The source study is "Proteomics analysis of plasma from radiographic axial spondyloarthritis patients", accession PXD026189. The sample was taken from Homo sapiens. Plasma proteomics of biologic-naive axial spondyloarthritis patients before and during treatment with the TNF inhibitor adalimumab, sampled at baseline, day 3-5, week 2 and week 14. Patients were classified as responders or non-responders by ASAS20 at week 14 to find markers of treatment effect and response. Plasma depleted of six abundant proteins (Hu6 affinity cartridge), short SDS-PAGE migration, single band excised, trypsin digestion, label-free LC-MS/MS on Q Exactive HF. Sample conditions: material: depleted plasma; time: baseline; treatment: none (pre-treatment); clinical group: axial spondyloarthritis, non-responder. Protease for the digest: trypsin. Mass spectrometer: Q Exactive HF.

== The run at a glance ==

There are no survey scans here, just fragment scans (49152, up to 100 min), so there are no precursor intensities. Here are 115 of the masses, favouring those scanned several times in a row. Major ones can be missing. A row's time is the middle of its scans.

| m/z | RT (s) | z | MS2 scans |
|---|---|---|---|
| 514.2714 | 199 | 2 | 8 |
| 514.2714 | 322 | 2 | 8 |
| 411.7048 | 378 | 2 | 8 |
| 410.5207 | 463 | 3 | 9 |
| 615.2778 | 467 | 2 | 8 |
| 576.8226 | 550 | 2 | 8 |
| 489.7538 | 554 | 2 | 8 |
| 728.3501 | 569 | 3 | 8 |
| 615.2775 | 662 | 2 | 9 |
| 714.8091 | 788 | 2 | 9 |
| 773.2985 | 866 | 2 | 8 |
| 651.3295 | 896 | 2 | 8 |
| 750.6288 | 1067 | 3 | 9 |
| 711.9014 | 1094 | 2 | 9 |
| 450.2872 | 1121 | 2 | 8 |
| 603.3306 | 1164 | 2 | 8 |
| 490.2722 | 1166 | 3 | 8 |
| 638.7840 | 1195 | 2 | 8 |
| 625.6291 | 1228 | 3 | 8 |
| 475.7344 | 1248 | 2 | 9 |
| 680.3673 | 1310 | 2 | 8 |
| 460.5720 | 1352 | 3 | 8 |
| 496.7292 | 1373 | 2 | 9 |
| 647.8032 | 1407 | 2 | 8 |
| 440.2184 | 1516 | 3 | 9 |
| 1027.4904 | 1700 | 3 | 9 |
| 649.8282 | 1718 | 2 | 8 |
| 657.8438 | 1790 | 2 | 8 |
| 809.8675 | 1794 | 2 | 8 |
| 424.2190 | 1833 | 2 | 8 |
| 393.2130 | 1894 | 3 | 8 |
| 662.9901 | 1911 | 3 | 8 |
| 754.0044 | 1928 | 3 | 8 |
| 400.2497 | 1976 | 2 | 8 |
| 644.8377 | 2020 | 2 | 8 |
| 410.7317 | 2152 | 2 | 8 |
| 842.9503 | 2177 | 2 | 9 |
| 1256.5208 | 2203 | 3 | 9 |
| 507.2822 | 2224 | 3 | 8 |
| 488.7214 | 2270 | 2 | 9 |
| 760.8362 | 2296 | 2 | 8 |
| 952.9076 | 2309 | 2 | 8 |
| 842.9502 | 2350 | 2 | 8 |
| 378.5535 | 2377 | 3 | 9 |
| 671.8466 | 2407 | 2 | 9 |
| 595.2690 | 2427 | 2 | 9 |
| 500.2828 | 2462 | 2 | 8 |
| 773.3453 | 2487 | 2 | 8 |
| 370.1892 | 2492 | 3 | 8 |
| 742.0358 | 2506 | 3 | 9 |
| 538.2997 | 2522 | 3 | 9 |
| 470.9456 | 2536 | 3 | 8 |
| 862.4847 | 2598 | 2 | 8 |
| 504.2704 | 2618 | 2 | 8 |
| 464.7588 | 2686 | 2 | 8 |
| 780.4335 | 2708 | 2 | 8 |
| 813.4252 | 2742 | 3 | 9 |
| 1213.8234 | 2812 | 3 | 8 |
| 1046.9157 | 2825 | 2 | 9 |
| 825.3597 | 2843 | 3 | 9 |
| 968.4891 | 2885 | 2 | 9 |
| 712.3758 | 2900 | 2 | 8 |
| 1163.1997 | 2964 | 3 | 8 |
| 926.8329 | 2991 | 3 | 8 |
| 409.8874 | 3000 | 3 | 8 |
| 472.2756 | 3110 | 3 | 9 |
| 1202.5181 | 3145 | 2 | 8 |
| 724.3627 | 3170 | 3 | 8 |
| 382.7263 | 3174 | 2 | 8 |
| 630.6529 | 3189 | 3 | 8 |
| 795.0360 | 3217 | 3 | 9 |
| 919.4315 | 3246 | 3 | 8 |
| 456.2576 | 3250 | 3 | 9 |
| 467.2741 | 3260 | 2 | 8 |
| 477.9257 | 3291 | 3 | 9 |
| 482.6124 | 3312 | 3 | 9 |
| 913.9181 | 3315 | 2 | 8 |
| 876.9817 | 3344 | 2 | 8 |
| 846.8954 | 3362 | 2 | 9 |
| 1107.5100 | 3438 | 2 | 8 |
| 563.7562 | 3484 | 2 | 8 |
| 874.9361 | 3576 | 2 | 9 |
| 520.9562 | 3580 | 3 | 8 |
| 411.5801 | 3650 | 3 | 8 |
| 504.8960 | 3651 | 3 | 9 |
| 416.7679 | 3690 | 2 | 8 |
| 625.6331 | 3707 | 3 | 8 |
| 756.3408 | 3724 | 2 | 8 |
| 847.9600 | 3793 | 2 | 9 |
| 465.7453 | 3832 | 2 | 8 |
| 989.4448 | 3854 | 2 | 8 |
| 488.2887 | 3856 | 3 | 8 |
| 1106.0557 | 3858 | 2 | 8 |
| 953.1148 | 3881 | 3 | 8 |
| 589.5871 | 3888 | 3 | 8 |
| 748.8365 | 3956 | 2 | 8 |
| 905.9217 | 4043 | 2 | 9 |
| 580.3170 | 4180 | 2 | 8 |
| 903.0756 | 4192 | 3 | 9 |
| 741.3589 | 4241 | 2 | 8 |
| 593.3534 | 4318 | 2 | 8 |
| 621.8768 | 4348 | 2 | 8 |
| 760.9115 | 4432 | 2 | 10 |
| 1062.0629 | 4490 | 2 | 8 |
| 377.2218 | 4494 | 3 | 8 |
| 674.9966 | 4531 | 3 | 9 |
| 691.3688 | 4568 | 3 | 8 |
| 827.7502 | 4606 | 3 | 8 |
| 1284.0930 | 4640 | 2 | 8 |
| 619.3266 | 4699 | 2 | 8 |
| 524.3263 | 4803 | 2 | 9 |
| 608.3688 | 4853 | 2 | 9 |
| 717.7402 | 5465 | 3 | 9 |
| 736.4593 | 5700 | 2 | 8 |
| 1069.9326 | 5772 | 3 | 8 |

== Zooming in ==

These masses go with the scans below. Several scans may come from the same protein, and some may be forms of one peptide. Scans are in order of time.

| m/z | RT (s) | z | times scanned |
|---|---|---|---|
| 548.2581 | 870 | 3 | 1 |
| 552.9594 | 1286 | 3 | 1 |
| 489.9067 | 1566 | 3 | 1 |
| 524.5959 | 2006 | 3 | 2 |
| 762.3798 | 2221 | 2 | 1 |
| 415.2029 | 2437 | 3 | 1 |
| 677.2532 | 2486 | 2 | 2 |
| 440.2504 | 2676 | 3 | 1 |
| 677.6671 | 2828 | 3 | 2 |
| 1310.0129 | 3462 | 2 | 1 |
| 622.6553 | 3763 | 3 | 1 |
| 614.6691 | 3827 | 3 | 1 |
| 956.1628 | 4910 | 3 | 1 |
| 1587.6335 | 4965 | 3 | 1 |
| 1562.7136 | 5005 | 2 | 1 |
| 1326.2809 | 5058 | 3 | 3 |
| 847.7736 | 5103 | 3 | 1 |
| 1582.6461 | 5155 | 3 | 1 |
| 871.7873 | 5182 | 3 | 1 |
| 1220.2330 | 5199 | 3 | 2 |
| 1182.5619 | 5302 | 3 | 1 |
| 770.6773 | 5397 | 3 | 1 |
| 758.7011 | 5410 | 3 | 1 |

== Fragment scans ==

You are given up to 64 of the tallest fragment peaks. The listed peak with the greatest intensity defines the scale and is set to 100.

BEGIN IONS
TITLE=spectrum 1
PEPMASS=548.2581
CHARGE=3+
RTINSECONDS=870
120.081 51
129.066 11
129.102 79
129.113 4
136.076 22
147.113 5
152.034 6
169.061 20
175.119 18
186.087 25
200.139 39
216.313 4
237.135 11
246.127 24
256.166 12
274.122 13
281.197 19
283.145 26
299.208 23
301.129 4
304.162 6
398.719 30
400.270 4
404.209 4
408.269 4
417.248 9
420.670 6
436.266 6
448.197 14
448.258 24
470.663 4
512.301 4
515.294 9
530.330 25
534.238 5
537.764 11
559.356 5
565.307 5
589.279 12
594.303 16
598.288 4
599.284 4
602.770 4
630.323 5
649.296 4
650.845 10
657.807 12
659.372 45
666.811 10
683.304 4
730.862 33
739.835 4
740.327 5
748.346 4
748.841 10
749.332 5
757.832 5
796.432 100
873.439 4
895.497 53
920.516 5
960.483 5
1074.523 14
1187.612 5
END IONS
Potential peptides: {"FYHPEKEDGKLNK, carrying a potassium ion in place of a proton (+37.956 Da) at an undetermined site": "50%", "none of these": "50%"}
From: Complement C3 (C3, P01024), if the peptide is right
Fragment assignments:
y1-H2O	129.102
F immonium	120.081
a2	283.145
int GKL	299.208
Y immonium	136.076
b3	448.197
y11-H2O 2+	657.807
y10-H2O 2+	589.279
y11 2+	666.811
b12 2+	748.841
b6 2+	420.670
y5	559.356
b12-NH3 2+	740.327
y1	147.113
y10 2+	598.288
b12-H2O 2+	739.835
b11-NH3 2+	683.304
y12 2+	748.346

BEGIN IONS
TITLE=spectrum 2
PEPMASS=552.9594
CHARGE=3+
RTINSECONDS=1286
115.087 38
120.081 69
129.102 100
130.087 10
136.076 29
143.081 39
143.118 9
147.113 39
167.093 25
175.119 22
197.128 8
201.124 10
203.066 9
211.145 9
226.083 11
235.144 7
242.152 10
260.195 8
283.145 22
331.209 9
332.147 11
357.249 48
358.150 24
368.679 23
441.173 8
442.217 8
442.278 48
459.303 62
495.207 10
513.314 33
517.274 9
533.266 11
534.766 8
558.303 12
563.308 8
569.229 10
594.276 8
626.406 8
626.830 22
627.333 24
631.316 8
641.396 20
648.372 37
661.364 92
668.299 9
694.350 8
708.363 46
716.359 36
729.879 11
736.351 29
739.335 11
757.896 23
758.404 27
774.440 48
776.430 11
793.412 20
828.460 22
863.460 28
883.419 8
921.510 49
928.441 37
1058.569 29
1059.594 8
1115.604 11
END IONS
Potential peptides: {"AAVTRMSFYLLNDR": "30%", "none of these": "70%"}
From: Rotatin (RTTN, Q86VV8), if the peptide is right
Fragment assignments:
F immonium	120.081
y11 2+	708.363
b2	143.081
a2	115.087
Y immonium	136.076
y12 2+ isotope	758.404
b11 2+	627.333
y12 2+	757.896
y1	175.119
y6	793.412
b3	242.152
y4	517.274
Another precursor seems to contribute: ENSQYQPIK/2 at m/z 553.78, with y1 147.113, y2 260.195, y3 357.249, y5 648.372, y6 776.430, y7 863.460

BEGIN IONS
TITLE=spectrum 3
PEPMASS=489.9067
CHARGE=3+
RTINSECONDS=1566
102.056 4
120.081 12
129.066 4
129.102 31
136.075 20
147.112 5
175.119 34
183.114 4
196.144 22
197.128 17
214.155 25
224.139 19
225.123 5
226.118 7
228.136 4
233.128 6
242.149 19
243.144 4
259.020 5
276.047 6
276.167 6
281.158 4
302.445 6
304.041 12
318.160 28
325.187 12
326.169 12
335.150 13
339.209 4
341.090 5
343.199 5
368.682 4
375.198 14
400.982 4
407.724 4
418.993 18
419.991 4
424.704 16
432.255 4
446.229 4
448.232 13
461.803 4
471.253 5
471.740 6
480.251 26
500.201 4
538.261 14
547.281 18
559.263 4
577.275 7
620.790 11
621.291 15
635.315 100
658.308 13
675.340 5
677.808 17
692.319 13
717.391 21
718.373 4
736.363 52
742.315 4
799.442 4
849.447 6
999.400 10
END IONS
Potential peptides: {"LNKLC(+47.98)RDELC(+57.02)R": "90%"}
From: Complement C3 (C3, P01024)
Fragment assignments:
y1	175.119
y10 2+	677.808
y6 2+	424.704
y9 2+ isotope	621.291
y2	335.150
y3	448.232
y9 2+	620.790
y7	999.400
y4	577.275
y7 2+	500.201
y4-H2O	559.263
b7 2+	446.229
E immonium	102.056
b2	228.136
b3-NH3	339.209

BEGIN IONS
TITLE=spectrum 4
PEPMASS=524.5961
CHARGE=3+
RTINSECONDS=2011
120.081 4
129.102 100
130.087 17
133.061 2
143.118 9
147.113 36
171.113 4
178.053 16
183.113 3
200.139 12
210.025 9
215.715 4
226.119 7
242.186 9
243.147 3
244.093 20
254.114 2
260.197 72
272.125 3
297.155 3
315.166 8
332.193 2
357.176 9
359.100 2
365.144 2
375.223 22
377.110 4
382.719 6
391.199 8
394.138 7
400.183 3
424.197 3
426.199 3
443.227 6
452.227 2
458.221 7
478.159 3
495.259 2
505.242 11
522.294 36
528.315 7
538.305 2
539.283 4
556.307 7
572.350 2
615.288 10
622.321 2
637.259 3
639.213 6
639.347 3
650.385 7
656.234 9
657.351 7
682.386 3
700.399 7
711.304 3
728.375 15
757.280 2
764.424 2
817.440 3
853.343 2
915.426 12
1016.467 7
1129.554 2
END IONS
Potential peptides: {"AKDQLTC(+47.98)NKFDLK": "90%"}
From: Complement C3 (C3, P01024)
Fragment assignments:
y1-H2O	129.102
y2	260.197
y1	147.113
y4	522.294
y3	375.223
int DQ	244.093
y1-NH3	130.087
b2	200.139
y7	915.426
int NKFD	505.242
int DQL	357.176
y2-H2O	242.186
b3	315.166
int KFD	391.199
y5	650.385
b6	657.351
int C(+47.98)NK	394.138
y8	1016.467
b5	556.307
a5	528.315
y7 2+	458.221
y6 2+	382.719
b4	443.227
F immonium	120.081
b5-NH3	539.283
b3-H2O	297.155
b2-NH3	183.113
b4-NH3	426.199
b6-H2O	639.347
int NK	243.147
y9	1129.554
y6	764.424
b5-H2O	538.305

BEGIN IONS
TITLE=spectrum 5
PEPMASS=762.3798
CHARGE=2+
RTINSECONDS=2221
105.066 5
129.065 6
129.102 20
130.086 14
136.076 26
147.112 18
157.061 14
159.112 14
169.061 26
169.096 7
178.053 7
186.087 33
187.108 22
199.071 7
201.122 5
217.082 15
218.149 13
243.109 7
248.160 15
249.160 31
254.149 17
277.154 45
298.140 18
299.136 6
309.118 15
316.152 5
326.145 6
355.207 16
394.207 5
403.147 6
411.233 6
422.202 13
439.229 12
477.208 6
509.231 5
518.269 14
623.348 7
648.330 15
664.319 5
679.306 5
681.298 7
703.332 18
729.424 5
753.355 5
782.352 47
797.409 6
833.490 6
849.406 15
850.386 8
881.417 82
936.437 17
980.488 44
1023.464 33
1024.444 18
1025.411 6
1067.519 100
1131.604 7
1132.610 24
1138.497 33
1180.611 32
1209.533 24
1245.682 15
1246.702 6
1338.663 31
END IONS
Potential peptides: {"GQGTLSVVTM(+31.99)YHAK": "90%"}
From: Complement C3 (C3, P01024)
Fragment assignments:
y9	1067.519
y7	881.417
y6	782.352
y8	980.488
b2	186.087
y10	1180.611
y12	1338.663
Y immonium	136.076
b2-NH3	169.061
int SV	187.108
y1-H2O	129.102
y1	147.112
y3	355.207
int SV-CO	159.112
y4	518.269
y1-NH3	130.086
y2	218.149
b5-H2O	439.229
int SV-H2O	169.096
y5	681.298
b3	243.109
b4-H2O	326.145
y2-NH3	201.122

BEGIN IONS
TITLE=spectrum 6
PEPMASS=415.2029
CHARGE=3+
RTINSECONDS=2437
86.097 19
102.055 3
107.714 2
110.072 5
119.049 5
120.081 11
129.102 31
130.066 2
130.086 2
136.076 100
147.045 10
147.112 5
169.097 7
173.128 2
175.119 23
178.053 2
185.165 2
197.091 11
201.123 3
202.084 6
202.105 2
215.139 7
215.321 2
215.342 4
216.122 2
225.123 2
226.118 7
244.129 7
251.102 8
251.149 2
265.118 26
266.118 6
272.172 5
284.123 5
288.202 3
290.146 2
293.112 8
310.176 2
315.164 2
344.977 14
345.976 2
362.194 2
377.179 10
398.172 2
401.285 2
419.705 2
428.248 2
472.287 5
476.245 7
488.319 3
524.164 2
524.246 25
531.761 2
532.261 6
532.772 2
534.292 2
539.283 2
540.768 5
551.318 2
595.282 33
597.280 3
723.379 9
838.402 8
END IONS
Potential peptides: {"YELDKAFSDR": "99%"}
From: Complement C3 (C3, P01024)
Fragment assignments:
Y immonium	136.076
y5	595.282
a2	265.118
y4	524.246
y1	175.119
L/I immonium	86.097
F immonium	120.081
y3	377.179
y6	723.379
b2	293.112
y7	838.402
int DK	244.129
y8 2+	476.245
y9-NH3 2+	532.261
y9 2+	540.768
E immonium	102.055
int LDKA	428.248
y9-H2O 2+	531.761
y7 2+	419.705
y6 2+	362.194
int DKA	315.164
y2	290.146

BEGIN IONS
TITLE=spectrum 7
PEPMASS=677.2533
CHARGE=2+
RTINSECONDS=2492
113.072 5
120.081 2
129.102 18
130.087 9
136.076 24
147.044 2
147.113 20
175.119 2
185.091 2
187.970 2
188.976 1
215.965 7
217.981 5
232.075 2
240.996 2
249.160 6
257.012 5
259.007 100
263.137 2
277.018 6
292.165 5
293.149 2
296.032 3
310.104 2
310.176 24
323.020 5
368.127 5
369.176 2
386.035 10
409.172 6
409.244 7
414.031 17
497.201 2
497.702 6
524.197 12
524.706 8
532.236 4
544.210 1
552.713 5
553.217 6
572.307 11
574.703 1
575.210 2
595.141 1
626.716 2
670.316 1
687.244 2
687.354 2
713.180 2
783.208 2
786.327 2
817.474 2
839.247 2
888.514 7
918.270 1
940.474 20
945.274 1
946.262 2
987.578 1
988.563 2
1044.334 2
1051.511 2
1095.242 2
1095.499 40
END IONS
Potential peptides: {"AC(+57.02)EPGVDYVYK plus an iron(III) ion in place of three protons (+52.911 Da), site not determined": "90%"}
From: Complement C3 (C3, P01024)
Fragment assignments:
y2	310.176
Y immonium	136.076
y8	940.474
y1	147.113
y1-H2O	129.102
b3	414.031
y4	572.307
a3	386.035
y1-NH3	130.087
y3	409.244
y9-H2O 2+ isotope	553.217
y9-H2O 2+	552.713
y2-H2O	292.165
int PGVDY	532.236
int PGVD	369.176
y2-NH3	293.149
b2	232.075
b9	1044.334

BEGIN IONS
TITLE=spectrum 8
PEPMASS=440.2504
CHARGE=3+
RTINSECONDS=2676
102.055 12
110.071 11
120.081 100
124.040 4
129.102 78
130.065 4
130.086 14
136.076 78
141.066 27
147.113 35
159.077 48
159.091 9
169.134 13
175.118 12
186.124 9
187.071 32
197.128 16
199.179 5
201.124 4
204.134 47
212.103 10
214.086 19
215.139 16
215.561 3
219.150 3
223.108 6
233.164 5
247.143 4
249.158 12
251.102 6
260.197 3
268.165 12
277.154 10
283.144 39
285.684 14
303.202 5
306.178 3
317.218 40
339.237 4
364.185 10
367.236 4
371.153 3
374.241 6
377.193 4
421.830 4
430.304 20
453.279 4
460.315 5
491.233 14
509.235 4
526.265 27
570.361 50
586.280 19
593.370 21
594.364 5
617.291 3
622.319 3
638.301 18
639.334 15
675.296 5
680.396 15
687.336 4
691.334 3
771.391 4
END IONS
Potential peptides: {"GEKPNLSYIIGK": "99%"}
From: Complement C3 (C3, P01024)
Fragment assignments:
y1-H2O	129.102
Y immonium	136.076
a2	159.077
y2	204.134
y3	317.218
y1	147.113
b2	187.071
b5	526.265
y5	593.370
y4	430.304
y6	680.396
b6	639.334
y1-NH3	130.086
E immonium	102.055
int LSY	364.185
y2-H2O	186.124
b5-NH3	509.235
int KPNL	453.279
b6-NH3	622.319

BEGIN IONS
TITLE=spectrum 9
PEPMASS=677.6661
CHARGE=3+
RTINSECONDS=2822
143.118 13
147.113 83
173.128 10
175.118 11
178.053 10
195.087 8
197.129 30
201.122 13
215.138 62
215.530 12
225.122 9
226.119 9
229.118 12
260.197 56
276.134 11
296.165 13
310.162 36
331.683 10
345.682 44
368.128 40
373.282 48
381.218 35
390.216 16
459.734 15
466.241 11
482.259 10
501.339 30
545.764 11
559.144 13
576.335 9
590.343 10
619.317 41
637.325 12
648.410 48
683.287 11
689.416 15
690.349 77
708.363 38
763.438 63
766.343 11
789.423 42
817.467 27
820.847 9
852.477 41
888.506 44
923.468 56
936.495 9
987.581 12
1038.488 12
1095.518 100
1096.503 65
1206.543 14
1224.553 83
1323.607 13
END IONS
Potential peptides: {"Q(+0.98)LKEHAVEGDC(+57.02)DFQLLK": "90%"}
From: Alpha-2-HS-glycoprotein (AHSG, P02765)
Fragment assignments:
y9	1095.518
y10	1224.553
y1	147.113
b6-H2O	690.349
y6	763.438
a2	215.138
y2	260.197
y7	923.468
y3	373.282
y5	648.410
b6-H2O 2+	345.682
b7-H2O	789.423
b5-H2O	619.317
b6	708.363
b5-H2O 2+	310.162
y4	501.339
b8-H2O 2+	459.734
y10-H2O	1206.543
y11	1323.607
int VE-CO	201.122
b5	637.325
int VE	229.118
y8	1038.488
b10-H2O 2+	545.764
int KEHA	466.241
b12-H2O 2+	683.287
int FQ	276.134
b4-H2O	482.259
b14-H2O 2+	820.847
b2-H2O	225.122
b8	936.495

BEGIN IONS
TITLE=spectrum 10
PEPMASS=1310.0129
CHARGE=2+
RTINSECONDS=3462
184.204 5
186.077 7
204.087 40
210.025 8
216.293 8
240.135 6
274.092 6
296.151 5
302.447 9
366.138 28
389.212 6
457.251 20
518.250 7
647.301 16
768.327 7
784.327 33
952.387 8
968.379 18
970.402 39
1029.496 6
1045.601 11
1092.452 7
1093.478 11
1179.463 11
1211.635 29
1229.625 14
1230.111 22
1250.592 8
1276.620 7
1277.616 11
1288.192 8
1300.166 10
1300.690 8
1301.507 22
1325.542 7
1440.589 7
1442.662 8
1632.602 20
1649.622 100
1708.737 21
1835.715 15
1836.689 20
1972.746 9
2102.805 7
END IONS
Potential peptides: {"DTW(+15.99)VEHWPEEDEC(+57.02)QDEENQK": "35%", "none of these": "65%"}
From: Complement C3 (C3, P01024), if the peptide is right
Fragment assignments:
y13	1649.622
b7	970.402
b6	784.327
precursor-NH3 2+	1301.507
y13-NH3	1632.602
y5	647.301
y14	1835.715
y9	1179.463
b15	1972.746
b7-H2O	952.387
b10	1325.542
b11	1440.589
y4	518.250
y3	389.212

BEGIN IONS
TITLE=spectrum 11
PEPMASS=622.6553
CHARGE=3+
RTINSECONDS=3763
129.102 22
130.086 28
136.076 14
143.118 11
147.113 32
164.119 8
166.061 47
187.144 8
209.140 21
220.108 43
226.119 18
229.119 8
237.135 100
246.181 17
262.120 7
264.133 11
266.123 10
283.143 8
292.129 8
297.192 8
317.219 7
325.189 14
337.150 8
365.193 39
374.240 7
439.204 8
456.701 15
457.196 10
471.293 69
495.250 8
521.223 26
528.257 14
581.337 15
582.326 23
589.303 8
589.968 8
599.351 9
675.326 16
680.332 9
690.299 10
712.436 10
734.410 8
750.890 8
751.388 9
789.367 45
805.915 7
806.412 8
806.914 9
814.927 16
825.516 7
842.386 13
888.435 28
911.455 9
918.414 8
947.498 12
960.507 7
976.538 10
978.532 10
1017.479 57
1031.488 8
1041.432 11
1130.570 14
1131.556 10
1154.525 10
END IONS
Potential peptides: {"VHQYFNVELIQPGAVK with an aluminium ion in place of three protons (+23.958 Da); the site is not settled": "90%"}
From: Complement C3 (C3, P01024)
Fragment assignments:
b2	237.135
y5	471.293
b6	789.367
b3	365.193
y1	147.113
y1-NH3	130.086
b7	888.435
b8 2+	521.223
y6-NH3	582.326
y1-H2O	129.102
a2	209.140
int QP	226.119
y2	246.181
b5	675.326
b4	528.257
Y immonium	136.076
int PGAV	325.189
int QY-CO	264.133
b8	1041.432
b9	1154.525
int HQ	266.123
y7	712.436
y13 2+	751.388
y14-H2O 2+ isotope	806.914
y6	599.351
y14-H2O 2+	806.412
int QY	292.129
y8	825.516
y3	317.219
int FN	262.120
y4	374.240
y9-H2O	960.507

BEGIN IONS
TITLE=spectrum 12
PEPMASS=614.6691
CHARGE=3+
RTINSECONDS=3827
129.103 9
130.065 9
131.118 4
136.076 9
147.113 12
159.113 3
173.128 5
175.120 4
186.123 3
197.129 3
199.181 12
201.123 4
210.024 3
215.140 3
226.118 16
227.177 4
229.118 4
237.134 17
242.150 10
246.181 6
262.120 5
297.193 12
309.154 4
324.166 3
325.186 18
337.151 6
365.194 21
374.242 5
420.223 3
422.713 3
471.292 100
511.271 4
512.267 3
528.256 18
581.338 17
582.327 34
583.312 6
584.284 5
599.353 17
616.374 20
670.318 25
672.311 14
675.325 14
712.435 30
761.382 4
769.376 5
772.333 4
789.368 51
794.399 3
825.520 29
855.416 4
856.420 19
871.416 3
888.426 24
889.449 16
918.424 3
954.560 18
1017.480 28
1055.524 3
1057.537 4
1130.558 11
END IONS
Against scan 11, the neutral mass is about 23.96 Da lighter. The peaks in common include scan 11's b7, y1, y2, y4, y5, y6, y7 and y8. Shifted by that mass: that scan's b8 to 1017.480, b9 to 1130.558.
Potential peptides: {"VHQYFNVELIQPGAVK": "99%"}
From: Complement C3 (C3, P01024)
Fragment assignments:
y5	471.292
b6	789.368
y6-NH3	582.327
y7	712.435
y8	825.520
b8	1017.480
b7	888.426
b3	365.194
y9	954.560
b4	528.256
int PGAV	325.186
y6	599.353
b2	237.134
int QP	226.118
b5	675.325
int LI-CO	199.181
y1	147.113
b9	1130.558
int IQ	242.150
y1-H2O	129.103
Y immonium	136.076
y2	246.181
y4	374.242
int FN	262.120
int VE	229.118
b6-NH3	772.333
int LI	227.177
int VE-CO	201.123
b7-NH3	871.416
y3 2+	159.113

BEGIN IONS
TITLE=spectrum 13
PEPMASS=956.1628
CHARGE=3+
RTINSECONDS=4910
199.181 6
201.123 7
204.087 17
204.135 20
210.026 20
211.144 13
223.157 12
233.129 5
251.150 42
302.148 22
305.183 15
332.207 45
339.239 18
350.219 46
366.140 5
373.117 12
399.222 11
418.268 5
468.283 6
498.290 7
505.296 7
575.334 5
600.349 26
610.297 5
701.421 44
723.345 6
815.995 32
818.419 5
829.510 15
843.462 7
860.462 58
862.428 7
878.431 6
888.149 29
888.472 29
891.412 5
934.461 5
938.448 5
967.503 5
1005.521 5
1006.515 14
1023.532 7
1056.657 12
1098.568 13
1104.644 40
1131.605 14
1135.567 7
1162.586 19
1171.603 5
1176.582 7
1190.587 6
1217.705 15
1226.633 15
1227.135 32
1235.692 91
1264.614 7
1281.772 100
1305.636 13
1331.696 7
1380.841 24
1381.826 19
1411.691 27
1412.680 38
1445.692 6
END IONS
Potential peptides: {"GFPIKEDFLEQ(+0.98)SEQLFGAKPVSLTGK": "95%"}
From: Alpha-2-antiplasmin (SERPINF2, P08697)
Fragment assignments:
y7	701.421
y11	1104.644
y22 2+ isotope	1227.135
y12-H2O 2+	600.349
b3	302.148
y2	204.135
y21 2+	1162.586
int PIK	339.239
y8	829.510
y12	1217.705
y22 2+	1226.633
y3	305.183
b11	1305.636
y24 2+	1331.696
y5	505.296
b10	1176.582
int PVSLT	498.290
y4-NH3 2+	201.123
int PIKE	468.283
y4	418.268
b8	934.461

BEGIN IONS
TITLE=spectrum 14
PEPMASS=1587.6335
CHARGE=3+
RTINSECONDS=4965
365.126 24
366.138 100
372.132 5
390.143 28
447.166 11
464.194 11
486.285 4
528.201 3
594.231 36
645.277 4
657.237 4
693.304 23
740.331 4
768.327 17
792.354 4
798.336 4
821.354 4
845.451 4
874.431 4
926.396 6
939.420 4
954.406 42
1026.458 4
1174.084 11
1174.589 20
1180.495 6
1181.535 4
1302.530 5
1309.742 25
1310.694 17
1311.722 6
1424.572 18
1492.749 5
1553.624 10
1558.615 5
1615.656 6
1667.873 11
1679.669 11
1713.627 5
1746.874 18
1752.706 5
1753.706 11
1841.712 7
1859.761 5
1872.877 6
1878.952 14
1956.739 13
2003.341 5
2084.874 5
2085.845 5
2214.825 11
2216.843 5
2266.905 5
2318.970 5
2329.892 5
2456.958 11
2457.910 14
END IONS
Potential peptides: {"DTWVEHWPEEDEC(+57.02)QDEENQ(+0.98)KQC(+57.02)QDLGAFTESM(+15.99)VVFGC(+57.02)PN": "35%", "DTWVEHWPEEDEC(+57.02)QDEEN(+0.98)QKQC(+57.02)QDLGAFTESM(+15.99)VVFGC(+57.02)PN": "20%", "DTWVEHWPEEDEC(+57.02)QDEENQKQC(+57.02)Q(+0.98)DLGAFTESM(+15.99)VVFGC(+57.02)PN": "10%", "DTWVEHWPEEDEC(+57.02)QDEENQKQ(+0.98)C(+57.02)QDLGAFTESM(+15.99)VVFGC(+57.02)PN": "10%", "none of these": "25%"}
From: Complement C3 (C3, P01024), if the peptide is right
Fragment assignments under the best match:
b7	954.406
y5	594.231
y3	390.143
int FGC(+57.02)	365.126
y6	693.304
b11	1424.572
b6	768.327
b19	2457.910
b15	1956.739
int VFGC(+57.02)	464.194
b27 2+	1679.669
b17	2214.825
y4	447.166
b12	1553.624
b14	1841.712
b25 2+	1615.656
b9	1180.495
y3-H2O	372.132
b13	1713.627
b30-NH3 2+	1859.761
y8	939.420
y9	1026.458

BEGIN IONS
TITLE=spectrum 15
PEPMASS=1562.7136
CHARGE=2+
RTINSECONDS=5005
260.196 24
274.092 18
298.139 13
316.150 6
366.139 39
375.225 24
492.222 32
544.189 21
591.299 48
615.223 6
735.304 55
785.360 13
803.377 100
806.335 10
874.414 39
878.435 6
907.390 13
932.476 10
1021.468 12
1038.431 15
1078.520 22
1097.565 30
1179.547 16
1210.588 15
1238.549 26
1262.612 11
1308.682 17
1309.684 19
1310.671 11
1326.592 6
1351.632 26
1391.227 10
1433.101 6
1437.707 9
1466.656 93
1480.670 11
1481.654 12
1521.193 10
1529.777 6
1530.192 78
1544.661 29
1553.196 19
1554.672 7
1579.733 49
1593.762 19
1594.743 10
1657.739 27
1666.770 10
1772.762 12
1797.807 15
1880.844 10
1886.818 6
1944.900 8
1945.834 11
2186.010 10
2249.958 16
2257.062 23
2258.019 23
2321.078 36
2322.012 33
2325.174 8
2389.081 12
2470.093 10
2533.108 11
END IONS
Potential peptides: {"YRGDQDATMSILDISMM(+15.99)TGFAPDTDDLK at M+1": "90%"}
From: Complement C3 (C3, P01024)
Fragment assignments:
y7	803.377
b13	1466.656
precursor-CH4SO 2+	1530.192
b6	735.304
b14	1579.733
y5	591.299
y8	874.414
b4	492.222
y14	1544.661
y15	1657.739
b12	1351.632
b11	1238.549
y3	375.225
y2	260.196
y10	1078.520
int PDTDD	544.189
precursor-H2O 2+	1553.196
b20	2249.958
y11	1179.547
b9	1038.431
b16	1797.807
y7-H2O	785.360
int DIS-H2O	298.139
b8	907.390
y9	1021.468
y22	2389.081
y16	1772.762
b23	2533.108
y27 2+	1480.670
b15	1666.770
b7	806.335
b17-CH4SO	1880.844
int DIS	316.150
y12	1326.592

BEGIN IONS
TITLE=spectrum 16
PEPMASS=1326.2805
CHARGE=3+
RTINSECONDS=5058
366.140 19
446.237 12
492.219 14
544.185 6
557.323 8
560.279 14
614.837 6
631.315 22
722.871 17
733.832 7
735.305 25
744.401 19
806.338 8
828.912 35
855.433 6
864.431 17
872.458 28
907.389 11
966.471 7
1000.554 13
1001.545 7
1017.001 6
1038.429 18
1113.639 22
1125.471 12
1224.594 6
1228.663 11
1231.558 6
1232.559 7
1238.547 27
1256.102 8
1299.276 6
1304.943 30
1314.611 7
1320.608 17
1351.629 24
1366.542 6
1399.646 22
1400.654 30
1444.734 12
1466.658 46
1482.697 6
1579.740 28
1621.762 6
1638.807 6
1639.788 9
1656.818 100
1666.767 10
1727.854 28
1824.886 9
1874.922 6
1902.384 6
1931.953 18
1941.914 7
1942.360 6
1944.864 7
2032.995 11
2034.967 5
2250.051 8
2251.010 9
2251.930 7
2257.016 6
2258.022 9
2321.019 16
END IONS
Potential peptides: {"YRGDQDATMSILDISMM(+15.99)TGFAPDTDDLKQLANGVDR": "50%", "YRGDQDATMSILDISM(+15.99)MTGFAPDTDDLKQLANGVDR": "45%"}
From: Complement C3 (C3, P01024)
Fragment assignments under the best match:
y15	1656.818
b13	1466.658
y15 2+	828.912
precursor-CH4SO 3+	1304.943
b14	1579.740
y8	872.458
y16	1727.854
b11	1238.547
b6	735.305
b12	1351.629
y10	1113.639
y6	631.315
y7	744.401
y18	1931.953
b9	1038.429
y13 2+	722.871
y16 2+	864.431
precursor-NH3 3+	1320.608
b21	2321.019
y5	560.279
b4	492.219
y9	1000.554
b10	1125.471
y13	1444.734
y4	446.237
y11	1228.663
y19	2032.995
b8	907.389
b15	1666.767
y15-NH3	1639.788
b21-CH4SO isotope	2258.022
b7	806.338
y23 2+	1256.102
y10 2+	557.323
y18 2+	966.471
b17	1944.864
b13 2+	733.832
y15-H2O	1638.807
y17	1874.922
y19 2+	1017.001
y11 2+	614.837
int PDTDD	544.185
y30 2+	1621.762
y8-NH3	855.433
b21-CH4SO	2257.016

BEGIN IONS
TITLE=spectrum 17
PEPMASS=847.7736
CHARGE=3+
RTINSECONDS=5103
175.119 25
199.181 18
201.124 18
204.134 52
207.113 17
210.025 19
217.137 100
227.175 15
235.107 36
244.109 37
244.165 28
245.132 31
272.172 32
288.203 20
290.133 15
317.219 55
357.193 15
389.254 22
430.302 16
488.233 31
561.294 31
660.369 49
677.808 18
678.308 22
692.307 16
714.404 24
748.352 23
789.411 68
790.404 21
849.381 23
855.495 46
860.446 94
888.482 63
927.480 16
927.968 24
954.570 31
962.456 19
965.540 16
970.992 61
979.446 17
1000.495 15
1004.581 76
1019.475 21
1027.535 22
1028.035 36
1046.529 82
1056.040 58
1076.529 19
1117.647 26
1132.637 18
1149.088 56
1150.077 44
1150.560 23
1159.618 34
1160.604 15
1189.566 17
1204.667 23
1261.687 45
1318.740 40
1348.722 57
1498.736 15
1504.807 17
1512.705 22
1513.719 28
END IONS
Compared with scan 8, the neutral mass is about 1222.57 Da heavier. Recurring here: scan 8's y2, y3 and y4.
Potential peptides: {"LMWGLSSDFWGEKPNLSYIIGK": "90%"}
From: Complement C3 (C3, P01024)
Fragment assignments:
a2	217.137
y9	1004.581
y17 2+	970.992
y19 2+	1056.040
y20 2+	1149.088
y3	317.219
y2	204.134
y12	1318.740
y18 2+ isotope	1028.035
b4	488.233
b2	245.132
y18 2+	1027.535
b9-H2O	1019.475
y13	1504.807
y4	430.302
y16 2+	927.480
int WGL	357.193

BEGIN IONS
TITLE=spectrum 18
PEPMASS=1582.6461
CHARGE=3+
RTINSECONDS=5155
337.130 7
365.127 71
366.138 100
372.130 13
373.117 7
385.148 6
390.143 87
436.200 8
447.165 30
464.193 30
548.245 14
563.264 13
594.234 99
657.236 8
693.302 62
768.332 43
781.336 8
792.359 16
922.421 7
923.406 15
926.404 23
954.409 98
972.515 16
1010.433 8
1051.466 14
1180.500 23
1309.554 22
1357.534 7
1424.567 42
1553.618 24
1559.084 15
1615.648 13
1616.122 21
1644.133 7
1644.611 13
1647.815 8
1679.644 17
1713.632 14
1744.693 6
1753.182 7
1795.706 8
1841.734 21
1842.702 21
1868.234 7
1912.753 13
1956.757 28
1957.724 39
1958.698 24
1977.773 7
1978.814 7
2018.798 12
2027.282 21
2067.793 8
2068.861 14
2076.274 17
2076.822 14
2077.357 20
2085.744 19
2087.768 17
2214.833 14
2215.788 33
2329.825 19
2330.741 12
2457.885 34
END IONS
Potential peptides: {"DTWVEHWPEEDEC(+57.02)QDEEN(+0.98)QKQC(+57.02)QDLGAFTESMVVFGC(+57.02)PN at M+1": "80%", "none of these": "20%"}
From: Complement C3 (C3, P01024), if the peptide is right
Fragment assignments:
y5	594.234
b7	954.409
y3	390.143
int FGC(+57.02)	365.127
y6	693.302
b6	768.332
b11	1424.567
b19	2457.885
y4	447.165
int VFGC(+57.02)	464.193
b15	1956.757
b12	1553.618
b9	1180.500
b10	1309.554
b14	1841.734
b18	2329.825
b16	2085.744
b27 2+	1679.644
y7	792.359
b24 2+	1559.084
y8	923.406
b17	2214.833
b13	1713.632
b8	1051.466
y3-H2O	372.130
b25 2+	1615.648
b16-H2O	2067.793
y9	1010.433
y3-NH3	373.117
b30 2+	1868.234
b28 2+	1753.182
b21 2+	1357.534
b26 2+	1644.133
b3-H2O	385.148
b28-NH3 2+	1744.693

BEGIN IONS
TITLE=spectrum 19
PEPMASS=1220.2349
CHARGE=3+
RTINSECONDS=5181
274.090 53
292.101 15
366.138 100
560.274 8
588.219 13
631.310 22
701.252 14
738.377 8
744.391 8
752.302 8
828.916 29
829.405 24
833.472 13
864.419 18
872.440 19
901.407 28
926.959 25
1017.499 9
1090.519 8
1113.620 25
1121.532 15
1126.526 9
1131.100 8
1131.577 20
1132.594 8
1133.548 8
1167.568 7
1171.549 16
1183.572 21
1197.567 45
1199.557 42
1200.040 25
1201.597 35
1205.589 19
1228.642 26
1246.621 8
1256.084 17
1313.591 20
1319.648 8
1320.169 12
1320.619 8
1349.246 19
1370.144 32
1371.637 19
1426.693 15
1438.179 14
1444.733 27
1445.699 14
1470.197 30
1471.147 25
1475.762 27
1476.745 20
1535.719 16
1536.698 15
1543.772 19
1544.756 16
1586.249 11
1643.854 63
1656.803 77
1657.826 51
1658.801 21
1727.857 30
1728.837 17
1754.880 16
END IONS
Potential peptides: {"GDQDATMSILDISMM(+15.99)TGFAPDTDDLKQLANGVDR at M+1": "80%", "GDQDATMSILDISM(+15.99)MTGFAPDTDDLKQLANGVDR at M+1": "15%"}
From: Complement C3 (C3, P01024)
Fragment assignments under the best match:
y15	1656.803
y22 2+	1199.557
y25 2+	1370.144
y27 2+	1470.197
y16	1727.857
y15 2+	828.916
y13	1444.733
y11	1228.642
y10	1113.620
y6	631.310
y24 2+	1313.591
y8	872.440
y16 2+	864.419
y23 2+	1256.084
y28 2+	1535.719
y26 2+	1426.693
b7-H2O	701.252
b6	588.219
y29 2+	1586.249
y20 2+	1090.519
y5	560.274
y7	744.391

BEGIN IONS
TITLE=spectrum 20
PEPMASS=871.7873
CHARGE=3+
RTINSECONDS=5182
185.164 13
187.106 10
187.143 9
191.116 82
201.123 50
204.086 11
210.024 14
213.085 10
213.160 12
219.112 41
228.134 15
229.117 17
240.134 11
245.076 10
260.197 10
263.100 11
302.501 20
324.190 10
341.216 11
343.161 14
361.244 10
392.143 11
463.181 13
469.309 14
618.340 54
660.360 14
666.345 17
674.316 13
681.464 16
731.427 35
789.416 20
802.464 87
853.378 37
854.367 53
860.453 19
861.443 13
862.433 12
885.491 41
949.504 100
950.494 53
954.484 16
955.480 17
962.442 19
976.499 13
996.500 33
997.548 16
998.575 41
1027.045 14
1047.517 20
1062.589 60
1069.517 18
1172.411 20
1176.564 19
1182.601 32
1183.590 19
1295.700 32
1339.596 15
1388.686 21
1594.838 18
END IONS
Potential peptides: {"LVKVQLSNDFDEYIM(+15.99)AIEQTIK": "90%"}
From: Complement C3 (C3, P01024)
Fragment assignments:
y8	949.504
y7	802.464
y9	1062.589
y5	618.340
y6	731.427
b12	1388.686
b6	681.464
int KVQL	469.309
a2	185.164
b2	213.160
int FDE	392.143
int VQL	341.216
y3	361.244
y2	260.197

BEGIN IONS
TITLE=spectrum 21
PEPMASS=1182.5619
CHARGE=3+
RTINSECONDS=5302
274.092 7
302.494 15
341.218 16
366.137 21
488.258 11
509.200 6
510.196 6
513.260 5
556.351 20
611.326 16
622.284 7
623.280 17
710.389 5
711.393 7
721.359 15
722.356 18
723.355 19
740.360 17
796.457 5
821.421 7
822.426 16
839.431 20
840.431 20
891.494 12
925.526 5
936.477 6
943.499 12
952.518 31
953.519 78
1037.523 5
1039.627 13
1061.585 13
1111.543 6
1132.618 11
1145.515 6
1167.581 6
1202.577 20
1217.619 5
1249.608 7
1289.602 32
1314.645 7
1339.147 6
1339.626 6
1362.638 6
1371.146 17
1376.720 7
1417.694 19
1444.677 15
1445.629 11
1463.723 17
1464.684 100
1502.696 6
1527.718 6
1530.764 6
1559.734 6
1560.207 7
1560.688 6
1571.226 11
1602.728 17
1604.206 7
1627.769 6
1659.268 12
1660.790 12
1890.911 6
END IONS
Potential peptides: {"VQLSNDFDEYIM(+15.99)AIEQ(+0.98)TIKSGSDEVQVGQQR at M+1": "85%", "none of these": "15%"}
From: Complement C3 (C3, P01024)
Fragment assignments:
y12	1289.602
y11	1202.577
y13	1417.694
y28 2+	1602.728
y24 2+	1371.146
b3	341.218
y25 2+	1444.677
y8	943.499
y29 2+	1659.268
y4	488.258
y14	1530.764
y24-CH4SO 2+	1339.147
y21 2+	1167.581
y24-NH3 2+	1362.638
y19 2+	1037.523

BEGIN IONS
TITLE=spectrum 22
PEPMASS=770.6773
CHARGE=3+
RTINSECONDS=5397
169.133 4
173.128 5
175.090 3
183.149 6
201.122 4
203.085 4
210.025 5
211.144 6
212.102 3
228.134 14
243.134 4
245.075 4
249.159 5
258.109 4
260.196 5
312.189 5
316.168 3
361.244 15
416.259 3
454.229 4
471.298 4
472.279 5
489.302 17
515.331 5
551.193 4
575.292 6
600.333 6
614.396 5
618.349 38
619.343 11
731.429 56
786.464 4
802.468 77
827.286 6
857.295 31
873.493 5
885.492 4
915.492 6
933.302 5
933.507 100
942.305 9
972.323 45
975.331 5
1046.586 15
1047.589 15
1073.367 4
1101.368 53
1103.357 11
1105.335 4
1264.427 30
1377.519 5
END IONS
Relative to scan 20, this peptide measures about 303.33 Da lighter. The peaks in common include scan 20's y2, y3, y5, y6 and y7.
Potential peptides: {"VQLSNDFDEYIMAIEQTIK + an iron(III) ion in place of three protons (+52.911 Da) (site open)": "90%"}
From: Complement C3 (C3, P01024)
Fragment assignments:
y8	933.507
y7	802.468
y6	731.429
b9	1101.368
b8	972.323
y5	618.349
b7	857.295
b10	1264.427
y4	489.302
y9 isotope	1047.589
y9	1046.586
y3	361.244
b2	228.134
y8-H2O	915.492
y5-H2O	600.333
y2	260.196
int LS-CO	173.128
y4-NH3	472.279
b11	1377.519
int DE	245.075
a9	1073.367
int MA	203.085
int EQ	258.109
y4-H2O	471.298
int IE	243.134
int LS	201.122
int IMA	316.168
int MA-CO	175.090

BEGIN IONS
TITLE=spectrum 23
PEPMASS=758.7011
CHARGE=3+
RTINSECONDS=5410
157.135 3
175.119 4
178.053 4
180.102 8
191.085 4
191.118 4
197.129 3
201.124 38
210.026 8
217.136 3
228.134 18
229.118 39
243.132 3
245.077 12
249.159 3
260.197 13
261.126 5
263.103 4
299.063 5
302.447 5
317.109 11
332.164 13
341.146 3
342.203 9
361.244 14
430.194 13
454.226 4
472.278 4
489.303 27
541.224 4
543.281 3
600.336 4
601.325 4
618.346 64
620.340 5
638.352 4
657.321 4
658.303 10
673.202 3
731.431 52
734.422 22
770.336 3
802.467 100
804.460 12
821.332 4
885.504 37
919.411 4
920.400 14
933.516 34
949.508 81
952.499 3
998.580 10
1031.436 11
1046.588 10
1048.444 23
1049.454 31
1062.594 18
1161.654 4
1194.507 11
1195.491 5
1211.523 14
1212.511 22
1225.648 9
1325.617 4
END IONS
Against scan 20, the neutral mass is about 339.26 Da lighter. Recurring here: scan 20's y2, y3, y5, y6, y7, y8 and y9. Moved by the same mass: that scan's b6 to 342.203 (b3 here).
Potential peptides: {"VQ(+0.98)LSNDFDEYIM(+15.99)AIEQTIK": "95%"}
From: Complement C3 (C3, P01024)
Fragment assignments:
y7	802.467
y8	949.508
y5	618.346
y6	731.431
b2	229.118
a2	201.124
y8-CH4SO	885.504
b9	1049.454
y4	489.303
b10	1212.511
y9	1062.594
b8	920.400
y3	361.244
y2	260.197
int LSND	430.194
int IM(+15.99)A	332.164
int DE	245.077
int SND	317.109
b9-H2O	1031.436
b10-H2O	1194.507
b6	658.303
b3	342.203
y10	1225.648
b10-NH3	1195.491
int IM(+15.99)	261.126
y10-CH4SO	1161.654
int DF	263.103
y5-H2O	600.336
y4-NH3	472.278
y5-NH3	601.325
int Q(+0.98)L	243.132
b5	543.281

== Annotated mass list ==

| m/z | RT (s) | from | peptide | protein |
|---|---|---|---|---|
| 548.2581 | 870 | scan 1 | FYHPEKEDGKLNK and a potassium ion in place of a proton (+37.956 Da), position not fixed by the fragments (uncertain) | C3, if the peptide is right |
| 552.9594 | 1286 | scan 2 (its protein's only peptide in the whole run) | AAVTRMSFYLLNDR (only a guess) | RTTN, if the peptide is right (rests on one peptide) |
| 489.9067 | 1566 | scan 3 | LNKLC(+47.98)RDELC(+57.02)R | C3 |
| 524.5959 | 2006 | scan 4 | AKDQLTC(+47.98)NKFDLK | C3 |
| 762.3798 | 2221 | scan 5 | GQGTLSVVTM(+31.99)YHAK | C3 |
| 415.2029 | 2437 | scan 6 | YELDKAFSDR | C3 |
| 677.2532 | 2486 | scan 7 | AC(+57.02)EPGVDYVYK + an iron(III) ion in place of three protons (+52.911 Da) (site open) | C3 |
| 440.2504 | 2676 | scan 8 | GEKPNLSYIIGK | C3 |
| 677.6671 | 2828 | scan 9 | Q(+0.98)LKEHAVEGDC(+57.02)DFQLLK | AHSG |
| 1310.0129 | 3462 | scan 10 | DTW(+15.99)VEHWPEEDEC(+57.02)QDEENQK (only a guess) | C3, if the peptide is right |
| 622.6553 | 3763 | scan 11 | VHQYFNVELIQPGAVK + an aluminium ion in place of three protons (+23.958 Da) (site open) | C3 |
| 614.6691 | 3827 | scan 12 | VHQYFNVELIQPGAVK | C3 |
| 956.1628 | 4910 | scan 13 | GFPIKEDFLEQ(+0.98)SEQLFGAKPVSLTGK | SERPINF2 |
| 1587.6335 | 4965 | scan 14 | DTWVEHWPEEDEC(+57.02)QDEENQ(+0.98)KQC(+57.02)QDLGAFTESM(+15.99)VVFGC(+57.02)PN (only a guess) | C3, if the peptide is right |
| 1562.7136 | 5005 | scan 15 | YRGDQDATMSILDISMM(+15.99)TGFAPDTDDLK at M+1 | C3 |
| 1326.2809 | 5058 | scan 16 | YRGDQDATMSILDISMM(+15.99)TGFAPDTDDLKQLANGVDR (site uncertain) | C3 |
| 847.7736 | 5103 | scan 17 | LMWGLSSDFWGEKPNLSYIIGK | C3 |
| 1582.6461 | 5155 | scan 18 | DTWVEHWPEEDEC(+57.02)QDEEN(+0.98)QKQC(+57.02)QDLGAFTESMVVFGC(+57.02)PN at M+1 (uncertain) | C3, if the peptide is right |
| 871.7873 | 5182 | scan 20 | LVKVQLSNDFDEYIM(+15.99)AIEQTIK | C3 |
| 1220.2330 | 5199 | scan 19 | GDQDATMSILDISMM(+15.99)TGFAPDTDDLKQLANGVDR at M+1 (site uncertain) | C3 |
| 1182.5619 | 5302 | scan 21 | VQLSNDFDEYIM(+15.99)AIEQ(+0.98)TIKSGSDEVQVGQQR at M+1 | C3 |
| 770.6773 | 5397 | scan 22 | VQLSNDFDEYIMAIEQTIK and an iron(III) ion in place of three protons (+52.911 Da), position not fixed by the fragments | C3 |
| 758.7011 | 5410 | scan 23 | VQ(+0.98)LSNDFDEYIM(+15.99)AIEQTIK | C3 |

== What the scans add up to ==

- Scans 3, 4, 5, 6, 7, 8, 11, 12, 15, 16, 17, 19, 20, 21, 22 and 23: 14 peptides of Complement C3 (C3, P01024). These scans cover residues 1338-1364, 1392-1427, 1432-1441, 1463-1478, 1502-1512, 1536-1546, 1549-1582 and 1603-1624 of its 1663 residues. Scans 1, 10, 14 and 18 may belong here too.